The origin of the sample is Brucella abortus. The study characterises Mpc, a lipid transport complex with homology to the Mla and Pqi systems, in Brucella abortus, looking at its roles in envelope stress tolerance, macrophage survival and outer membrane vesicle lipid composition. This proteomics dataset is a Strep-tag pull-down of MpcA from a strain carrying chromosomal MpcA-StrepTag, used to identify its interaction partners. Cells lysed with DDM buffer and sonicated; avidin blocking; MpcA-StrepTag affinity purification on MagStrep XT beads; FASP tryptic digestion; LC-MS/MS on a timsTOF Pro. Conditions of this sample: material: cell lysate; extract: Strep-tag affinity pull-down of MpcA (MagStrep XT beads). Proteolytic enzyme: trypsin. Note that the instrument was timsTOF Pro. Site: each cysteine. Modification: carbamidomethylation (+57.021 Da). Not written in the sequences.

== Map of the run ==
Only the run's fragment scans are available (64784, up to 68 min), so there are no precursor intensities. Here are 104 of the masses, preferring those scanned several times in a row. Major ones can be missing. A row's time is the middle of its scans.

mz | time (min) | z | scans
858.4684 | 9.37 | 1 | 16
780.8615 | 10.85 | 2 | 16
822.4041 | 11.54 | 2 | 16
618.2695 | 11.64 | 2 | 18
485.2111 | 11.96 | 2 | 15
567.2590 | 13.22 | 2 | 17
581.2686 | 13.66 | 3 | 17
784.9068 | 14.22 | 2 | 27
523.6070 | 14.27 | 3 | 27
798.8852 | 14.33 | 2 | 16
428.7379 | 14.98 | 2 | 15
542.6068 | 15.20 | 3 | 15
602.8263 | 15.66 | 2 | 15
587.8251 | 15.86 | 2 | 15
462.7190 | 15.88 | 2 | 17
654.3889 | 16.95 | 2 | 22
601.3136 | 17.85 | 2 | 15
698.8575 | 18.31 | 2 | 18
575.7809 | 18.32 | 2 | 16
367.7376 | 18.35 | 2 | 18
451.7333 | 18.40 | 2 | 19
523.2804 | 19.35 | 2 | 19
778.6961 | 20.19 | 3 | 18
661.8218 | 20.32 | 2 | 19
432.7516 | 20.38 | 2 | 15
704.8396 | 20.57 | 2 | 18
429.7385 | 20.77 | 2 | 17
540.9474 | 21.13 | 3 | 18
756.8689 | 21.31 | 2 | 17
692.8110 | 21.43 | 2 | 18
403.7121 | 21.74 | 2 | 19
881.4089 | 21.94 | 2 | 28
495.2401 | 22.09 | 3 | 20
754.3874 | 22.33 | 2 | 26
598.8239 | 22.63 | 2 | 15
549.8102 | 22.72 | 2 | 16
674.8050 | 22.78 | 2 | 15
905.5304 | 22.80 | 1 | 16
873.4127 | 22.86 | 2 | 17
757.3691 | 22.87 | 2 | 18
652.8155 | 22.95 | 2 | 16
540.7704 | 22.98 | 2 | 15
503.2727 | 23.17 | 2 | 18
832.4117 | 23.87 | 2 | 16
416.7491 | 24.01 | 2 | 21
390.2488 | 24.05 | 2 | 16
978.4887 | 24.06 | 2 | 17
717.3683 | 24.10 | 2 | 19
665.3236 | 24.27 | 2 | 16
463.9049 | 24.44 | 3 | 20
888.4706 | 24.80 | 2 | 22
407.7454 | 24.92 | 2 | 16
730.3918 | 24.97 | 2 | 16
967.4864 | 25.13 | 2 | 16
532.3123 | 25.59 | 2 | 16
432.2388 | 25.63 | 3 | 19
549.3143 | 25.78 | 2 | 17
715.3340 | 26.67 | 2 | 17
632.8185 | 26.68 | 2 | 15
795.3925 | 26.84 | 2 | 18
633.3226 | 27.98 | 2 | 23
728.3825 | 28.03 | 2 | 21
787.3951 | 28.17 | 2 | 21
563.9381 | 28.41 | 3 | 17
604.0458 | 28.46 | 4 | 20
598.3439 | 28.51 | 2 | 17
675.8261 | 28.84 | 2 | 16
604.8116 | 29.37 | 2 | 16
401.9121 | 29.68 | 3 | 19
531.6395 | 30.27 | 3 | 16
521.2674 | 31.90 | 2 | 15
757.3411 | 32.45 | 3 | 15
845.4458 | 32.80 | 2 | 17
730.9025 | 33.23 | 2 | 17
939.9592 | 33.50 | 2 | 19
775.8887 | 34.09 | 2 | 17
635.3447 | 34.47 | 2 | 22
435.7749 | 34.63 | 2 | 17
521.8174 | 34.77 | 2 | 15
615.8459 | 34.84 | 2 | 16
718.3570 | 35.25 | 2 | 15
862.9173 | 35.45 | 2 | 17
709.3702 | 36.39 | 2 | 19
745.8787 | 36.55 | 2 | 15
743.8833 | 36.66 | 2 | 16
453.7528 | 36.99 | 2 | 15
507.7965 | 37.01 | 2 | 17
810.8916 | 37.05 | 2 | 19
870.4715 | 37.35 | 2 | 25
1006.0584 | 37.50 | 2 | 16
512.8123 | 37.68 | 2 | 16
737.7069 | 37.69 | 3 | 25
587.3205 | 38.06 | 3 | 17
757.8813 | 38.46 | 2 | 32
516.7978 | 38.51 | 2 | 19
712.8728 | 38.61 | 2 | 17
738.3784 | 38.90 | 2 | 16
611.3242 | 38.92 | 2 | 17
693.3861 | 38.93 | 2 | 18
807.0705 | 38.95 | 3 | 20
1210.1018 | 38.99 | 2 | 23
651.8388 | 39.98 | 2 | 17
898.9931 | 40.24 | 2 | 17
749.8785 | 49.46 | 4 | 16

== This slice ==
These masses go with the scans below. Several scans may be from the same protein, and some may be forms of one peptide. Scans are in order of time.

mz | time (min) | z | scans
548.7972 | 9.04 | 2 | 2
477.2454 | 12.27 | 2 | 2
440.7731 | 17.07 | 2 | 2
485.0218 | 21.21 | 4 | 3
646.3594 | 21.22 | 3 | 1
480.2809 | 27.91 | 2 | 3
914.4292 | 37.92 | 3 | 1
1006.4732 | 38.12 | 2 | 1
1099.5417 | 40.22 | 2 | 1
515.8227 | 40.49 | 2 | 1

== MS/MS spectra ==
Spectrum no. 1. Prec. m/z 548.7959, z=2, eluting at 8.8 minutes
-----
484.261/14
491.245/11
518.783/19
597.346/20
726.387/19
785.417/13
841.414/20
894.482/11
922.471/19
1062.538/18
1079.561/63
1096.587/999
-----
Sequence: VRDEITAHR
ID confidence: highly likely, 90%
Protein: Lipoprotein (BruAb2_0198, Q579P2)
Labelled peaks: y4 (484.261), y5 (597.346), y6 (726.387), b7 (785.417), y7 (841.414), a8 (894.482), b8 (922.471), precursor (1096.587)

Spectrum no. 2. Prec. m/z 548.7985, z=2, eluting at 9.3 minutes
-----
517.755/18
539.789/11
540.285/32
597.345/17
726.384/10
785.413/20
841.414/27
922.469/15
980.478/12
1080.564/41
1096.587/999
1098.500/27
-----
Same precursor as scan 1 and at about the same time. The peaks in common include that scan's b7, b8, y5, y6 and y7.
Sequence: VRDEITAHR
ID confidence: highly likely, 90%
Protein: Lipoprotein (BruAb2_0198, Q579P2)
Labelled peaks: precursor-H2O^2 (539.789), precursor-NH3^2 (540.285), y5 (597.345), y6 (726.384), b7 (785.413), y7 (841.414), b8 (922.469), precursor (1096.587)

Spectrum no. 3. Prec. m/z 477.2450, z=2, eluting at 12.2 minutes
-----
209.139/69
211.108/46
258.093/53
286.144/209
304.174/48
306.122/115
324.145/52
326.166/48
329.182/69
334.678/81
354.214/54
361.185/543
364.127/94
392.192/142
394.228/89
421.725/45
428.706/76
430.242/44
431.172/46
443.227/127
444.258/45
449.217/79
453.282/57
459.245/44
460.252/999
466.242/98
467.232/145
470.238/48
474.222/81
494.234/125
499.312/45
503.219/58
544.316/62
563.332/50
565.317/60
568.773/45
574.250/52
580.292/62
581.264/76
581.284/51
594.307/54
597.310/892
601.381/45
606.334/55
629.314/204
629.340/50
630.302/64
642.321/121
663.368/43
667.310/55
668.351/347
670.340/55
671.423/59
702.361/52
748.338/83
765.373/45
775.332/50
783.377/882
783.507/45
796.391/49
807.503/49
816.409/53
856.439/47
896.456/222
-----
Sequence: GLDAHVGER
ID confidence: almost certain, 99%
Protein: ABC transporter, ATP-binding protein (BruAb1_1534, F8WJR9)
Labelled peaks: b3 (286.144), y6-NH3^2 (326.166), y6^2 (334.678), y3 (361.185), y7^2 (392.192), y4-NH3 (443.227), y4 (460.252), a5 (466.242), b5 (494.234), y5-NH3 (580.292), y5 (597.310), y6 (668.351), y7-H2O (765.373), y7 (783.377), y8 (896.456)

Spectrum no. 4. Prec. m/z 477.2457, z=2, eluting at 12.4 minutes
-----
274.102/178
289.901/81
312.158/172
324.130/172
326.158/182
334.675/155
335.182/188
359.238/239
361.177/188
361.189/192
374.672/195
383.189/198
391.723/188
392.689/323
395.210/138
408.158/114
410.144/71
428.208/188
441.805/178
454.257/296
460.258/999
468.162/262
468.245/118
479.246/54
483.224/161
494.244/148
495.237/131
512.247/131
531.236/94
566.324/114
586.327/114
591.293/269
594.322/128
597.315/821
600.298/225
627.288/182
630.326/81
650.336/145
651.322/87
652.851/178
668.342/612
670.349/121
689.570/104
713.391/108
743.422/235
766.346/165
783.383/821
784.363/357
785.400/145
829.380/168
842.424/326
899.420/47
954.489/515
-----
The same precursor as scan 3 and at about the same time. Recurring here: scan 3's b5, y3, y4, y5, y6, y6^2 and y7.
Sequence: GLDAHVGER
ID confidence: almost certain, 99%
Protein: ABC transporter, ATP-binding protein (BruAb1_1534, F8WJR9)
Labelled peaks: y6^2 (334.675), y3 (361.189), y7-H2O^2 (383.189), y4 (460.258), precursor-H2O^2 (468.245), b5 (494.244), y5 (597.315), b7 (650.336), y6-NH3 (651.322), y6 (668.342), y7-NH3 (766.346), y7 (783.383)

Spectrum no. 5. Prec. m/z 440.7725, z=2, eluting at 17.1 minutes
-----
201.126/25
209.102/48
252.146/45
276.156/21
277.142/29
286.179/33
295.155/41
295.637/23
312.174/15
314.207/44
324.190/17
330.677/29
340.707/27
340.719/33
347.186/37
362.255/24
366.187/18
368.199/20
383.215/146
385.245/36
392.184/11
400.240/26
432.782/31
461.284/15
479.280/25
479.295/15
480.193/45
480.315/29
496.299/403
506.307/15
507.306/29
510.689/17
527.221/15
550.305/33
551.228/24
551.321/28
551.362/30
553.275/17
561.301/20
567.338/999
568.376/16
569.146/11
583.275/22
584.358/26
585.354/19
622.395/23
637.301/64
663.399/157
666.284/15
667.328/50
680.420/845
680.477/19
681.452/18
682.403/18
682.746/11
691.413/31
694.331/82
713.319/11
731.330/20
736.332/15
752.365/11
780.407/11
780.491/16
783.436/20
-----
Sequence: TVIAIAHR
ID confidence: almost certain, 99%
Protein: ABC transporter, ATP-binding protein (BruAb1_1534, F8WJR9)
Labelled peaks: b2 (201.126), internal-AH (209.102), y2-NH3 (295.155), y2 (312.174), b3 (314.207), y6^2 (340.719), y3-NH3 (366.187), y3 (383.215), b4 (385.245), b5-H2O (480.315), y4 (496.299), y5-NH3 (550.305), b6-H2O (551.362), y5 (567.338), y6-NH3 (663.399), y6 (680.420)

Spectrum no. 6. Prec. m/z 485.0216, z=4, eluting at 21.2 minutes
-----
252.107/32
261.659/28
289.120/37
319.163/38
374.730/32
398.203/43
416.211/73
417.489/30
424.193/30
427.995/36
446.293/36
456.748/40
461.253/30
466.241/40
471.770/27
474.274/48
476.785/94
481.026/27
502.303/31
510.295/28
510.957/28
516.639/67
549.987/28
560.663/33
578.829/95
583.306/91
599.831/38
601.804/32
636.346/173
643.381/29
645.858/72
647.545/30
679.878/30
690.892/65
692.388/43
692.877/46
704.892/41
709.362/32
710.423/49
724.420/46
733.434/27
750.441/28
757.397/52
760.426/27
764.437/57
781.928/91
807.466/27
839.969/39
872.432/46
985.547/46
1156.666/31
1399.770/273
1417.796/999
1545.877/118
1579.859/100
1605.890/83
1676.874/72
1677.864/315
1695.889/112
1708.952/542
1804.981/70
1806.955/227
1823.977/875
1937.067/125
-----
Sequence: IDYKPRPDLVRPAPGDK
ID confidence: highly likely, 90%
Protein: Lipoprotein (BruAb2_0198, Q579P2)
Labelled peaks: y3 (319.163), y4-H2O (398.203), y4 (416.211), y15^4 (427.995), y16^4 (456.748), internal-PRPD (466.241), y9^2 (476.785), y14-H2O^2 (764.437), y13-H2O (1399.770), y13 (1417.796), y14 (1545.877), y15 (1708.952), y16-NH3 (1806.955), y16 (1823.977), precursor (1937.067)

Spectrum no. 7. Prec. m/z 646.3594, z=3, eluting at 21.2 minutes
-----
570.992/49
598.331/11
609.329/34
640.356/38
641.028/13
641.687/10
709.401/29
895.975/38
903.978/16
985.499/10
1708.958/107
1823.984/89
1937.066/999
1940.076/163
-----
Sequence: IDYKPRPDLVRPAPGDK
ID confidence: highly likely, 90%
Protein: Lipoprotein (BruAb2_0198, Q579P2)
Labelled peaks: precursor-H2O^3 (640.356), y13^2 (709.401), b16^2 (895.975), y16-NH3^2 (903.978), b8 (985.499), y15 (1708.958), y16 (1823.984), precursor (1937.066)

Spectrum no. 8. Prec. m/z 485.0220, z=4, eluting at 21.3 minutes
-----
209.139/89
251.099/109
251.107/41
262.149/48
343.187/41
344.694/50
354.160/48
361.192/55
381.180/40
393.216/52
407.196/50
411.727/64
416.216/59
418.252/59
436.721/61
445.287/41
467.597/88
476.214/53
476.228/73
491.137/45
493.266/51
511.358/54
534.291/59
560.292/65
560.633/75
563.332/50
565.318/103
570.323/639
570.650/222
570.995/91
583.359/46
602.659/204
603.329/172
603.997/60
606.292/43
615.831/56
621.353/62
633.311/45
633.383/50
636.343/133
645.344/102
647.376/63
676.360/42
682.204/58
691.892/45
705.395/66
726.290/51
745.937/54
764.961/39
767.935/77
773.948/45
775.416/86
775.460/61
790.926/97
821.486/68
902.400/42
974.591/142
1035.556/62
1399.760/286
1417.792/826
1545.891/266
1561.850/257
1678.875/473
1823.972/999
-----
Same precursor as scan 6 and at about the same time. Recurring here: that scan's y4, y13, y14 and y16.
Sequence: IDYKPRPDLVRPAPGDK
ID confidence: highly likely, 90%
Protein: Lipoprotein (BruAb2_0198, Q579P2)
Labelled peaks: internal-DYK (407.196), y8-NH3^2 (411.727), y4 (416.216), b8^2 (493.266), y10^2 (534.291), y15^3 (570.323), y13 (1417.792), y14 (1545.891), y16 (1823.972)

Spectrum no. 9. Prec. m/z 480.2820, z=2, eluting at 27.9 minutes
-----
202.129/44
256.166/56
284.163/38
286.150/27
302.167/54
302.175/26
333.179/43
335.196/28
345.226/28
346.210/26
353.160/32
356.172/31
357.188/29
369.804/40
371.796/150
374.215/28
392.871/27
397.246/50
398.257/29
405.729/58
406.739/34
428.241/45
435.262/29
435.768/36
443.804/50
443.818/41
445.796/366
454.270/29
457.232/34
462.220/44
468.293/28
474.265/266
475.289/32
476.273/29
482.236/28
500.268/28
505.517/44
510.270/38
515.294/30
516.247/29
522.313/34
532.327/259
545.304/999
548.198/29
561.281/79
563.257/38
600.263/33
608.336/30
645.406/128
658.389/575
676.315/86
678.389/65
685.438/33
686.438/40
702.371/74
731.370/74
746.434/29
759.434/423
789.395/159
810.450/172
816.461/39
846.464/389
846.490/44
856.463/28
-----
Sequence: LSTIAALDR
ID confidence: almost certain, 99%
Protein: ABC transporter, ATP-binding protein (BruAb1_1534, F8WJR9)
Labelled peaks: internal-IAA (256.166), b3-H2O (284.163), b3 (302.175), b4-H2O (397.246), y4-NH3 (457.232), y4 (474.265), y5 (545.304), y6 (658.389), y7 (759.434), y8 (846.464)
Probable second peptide in the scan: GILDVEDAK/2 at m/z 480.26, with y3 (333.179), y4 (462.220), y6 (676.315), y7 (789.395)

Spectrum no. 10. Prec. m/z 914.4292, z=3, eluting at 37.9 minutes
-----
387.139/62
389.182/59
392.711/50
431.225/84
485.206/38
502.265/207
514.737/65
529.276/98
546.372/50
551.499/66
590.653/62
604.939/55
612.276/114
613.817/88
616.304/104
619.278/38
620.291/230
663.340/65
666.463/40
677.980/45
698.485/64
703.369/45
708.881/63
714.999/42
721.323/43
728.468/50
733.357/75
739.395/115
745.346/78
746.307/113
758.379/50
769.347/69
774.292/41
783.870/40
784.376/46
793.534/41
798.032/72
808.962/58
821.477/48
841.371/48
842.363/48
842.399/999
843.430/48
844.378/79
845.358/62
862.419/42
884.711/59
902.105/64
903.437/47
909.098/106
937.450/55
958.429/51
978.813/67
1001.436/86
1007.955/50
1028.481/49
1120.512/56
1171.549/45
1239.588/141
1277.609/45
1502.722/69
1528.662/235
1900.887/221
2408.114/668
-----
Sequence: GYLPAPQQSLASSSDPNWPESPEQR
ID confidence: almost certain, 99%
Protein: Lipoprotein (BruAb2_0198, Q579P2)
Labelled peaks: b4 (431.225), b5 (502.265), y8^2 (514.737), y4 (529.276), y5 (616.304), y10^2 (620.291), y12^2 (721.323), y6 (745.346), y7 (842.399), y18^2 (1007.955), y8 (1028.481), y20^2 (1120.512), y10 (1239.588), b15 (1502.722), y13 (1528.662), y22 (2408.114)

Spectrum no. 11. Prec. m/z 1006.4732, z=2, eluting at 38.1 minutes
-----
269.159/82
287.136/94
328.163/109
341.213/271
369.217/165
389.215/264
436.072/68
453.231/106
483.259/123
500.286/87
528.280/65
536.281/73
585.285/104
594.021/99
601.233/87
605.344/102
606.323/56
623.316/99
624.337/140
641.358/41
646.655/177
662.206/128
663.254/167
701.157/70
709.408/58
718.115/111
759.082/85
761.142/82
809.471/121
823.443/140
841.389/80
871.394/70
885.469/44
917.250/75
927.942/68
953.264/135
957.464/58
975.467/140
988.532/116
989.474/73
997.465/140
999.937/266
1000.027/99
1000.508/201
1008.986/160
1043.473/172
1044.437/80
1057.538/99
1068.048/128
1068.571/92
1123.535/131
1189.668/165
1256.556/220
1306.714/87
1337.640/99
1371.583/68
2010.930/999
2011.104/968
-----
Sequence: SAGAQLLDDVSNM[+15.9949]ASFGQGK
ID confidence: highly likely, 90%
Protein: Lipoprotein (BruAb2_0198, Q579P2)
Labelled peaks: b4 (287.136), y4 (389.215), a6 (500.286), b6 (528.280), y5 (536.281), y6 (623.316), b7-NH3 (624.337), b7 (641.358), y8 (841.389), precursor-H2O^2 (997.465), y11-H2O (1123.535), y12 (1256.556), y13 (1371.583)

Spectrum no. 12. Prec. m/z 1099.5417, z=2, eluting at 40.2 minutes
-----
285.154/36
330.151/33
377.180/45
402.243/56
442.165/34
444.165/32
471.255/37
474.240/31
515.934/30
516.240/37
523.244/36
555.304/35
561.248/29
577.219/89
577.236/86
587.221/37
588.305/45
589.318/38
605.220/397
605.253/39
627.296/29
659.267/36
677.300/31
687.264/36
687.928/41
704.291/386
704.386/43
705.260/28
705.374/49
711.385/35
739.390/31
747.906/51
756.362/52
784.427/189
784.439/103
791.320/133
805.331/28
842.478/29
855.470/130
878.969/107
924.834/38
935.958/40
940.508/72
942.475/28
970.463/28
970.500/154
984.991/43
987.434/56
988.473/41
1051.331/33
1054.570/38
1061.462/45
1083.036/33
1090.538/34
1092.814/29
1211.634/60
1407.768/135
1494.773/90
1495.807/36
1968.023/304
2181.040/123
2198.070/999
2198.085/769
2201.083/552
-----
Sequence: DDPNYVSPVLQDAPVADNIR
ID confidence: almost certain, 99%
Protein: Lipoprotein (BruAb2_0198, Q579P2)
Labelled peaks: internal-NYV (377.180), y3 (402.243), b4 (442.165), b5-H2O (587.221), y5 (588.305), b5 (605.220), b6-NH3 (687.264), b6 (704.291), y13^2 (704.386), y14-NH3^2 (739.390), y14^2 (747.906), y7 (784.427), b7 (791.320), y8 (855.470), y16^2 (878.969), y9 (970.500), b9 (987.434), precursor-H2O^2 (1090.538), y11 (1211.634), y13 (1407.768), y14 (1494.773), y18 (1968.023), precursor (2198.070)

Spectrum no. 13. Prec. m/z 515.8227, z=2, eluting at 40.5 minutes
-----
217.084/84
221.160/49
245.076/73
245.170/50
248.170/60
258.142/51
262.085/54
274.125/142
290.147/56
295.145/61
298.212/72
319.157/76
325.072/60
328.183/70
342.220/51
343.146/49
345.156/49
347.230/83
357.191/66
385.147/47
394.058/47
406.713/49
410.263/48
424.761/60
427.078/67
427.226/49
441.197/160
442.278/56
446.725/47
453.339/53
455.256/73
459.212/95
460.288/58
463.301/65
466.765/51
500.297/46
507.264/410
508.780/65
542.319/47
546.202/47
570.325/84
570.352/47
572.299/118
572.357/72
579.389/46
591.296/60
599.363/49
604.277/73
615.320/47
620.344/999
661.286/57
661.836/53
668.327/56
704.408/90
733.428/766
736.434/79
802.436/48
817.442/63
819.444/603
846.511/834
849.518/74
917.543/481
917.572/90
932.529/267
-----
Sequence: no peptide assigned

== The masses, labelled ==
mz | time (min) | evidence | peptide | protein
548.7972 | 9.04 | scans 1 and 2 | VRDEITAHR | Lipoprotein (Q579P2)
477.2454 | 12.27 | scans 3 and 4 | GLDAHVGER | ABC transporter, ATP-binding protein (F8WJR9)
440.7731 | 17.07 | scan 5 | TVIAIAHR | ABC transporter, ATP-binding protein (F8WJR9)
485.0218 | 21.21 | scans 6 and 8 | IDYKPRPDLVRPAPGDK | Lipoprotein (Q579P2)
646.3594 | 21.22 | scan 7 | IDYKPRPDLVRPAPGDK | Lipoprotein (Q579P2)
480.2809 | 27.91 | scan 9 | LSTIAALDR | ABC transporter, ATP-binding protein (F8WJR9)
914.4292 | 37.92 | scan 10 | GYLPAPQQSLASSSDPNWPESPEQR | Lipoprotein (Q579P2)
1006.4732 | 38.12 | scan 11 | SAGAQLLDDVSNM[+15.9949]ASFGQGK | Lipoprotein (Q579P2)
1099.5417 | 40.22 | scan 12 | DDPNYVSPVLQDAPVADNIR | Lipoprotein (Q579P2)
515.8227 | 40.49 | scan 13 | no label | -

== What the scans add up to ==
- Scans 1, 2, 6, 7, 8, 10, 11 and 12: 5 peptides of Lipoprotein (BruAb2_0198, Q579P2). These scans cover residues 33-52, 57-98 and 102-130 of its 223 residues.
- Scans 3, 4, 5 and 9: 3 peptides of ABC transporter, ATP-binding protein (BruAb1_1534, F8WJR9). These scans cover residues 495-503 and 557-573 of its 622 residues.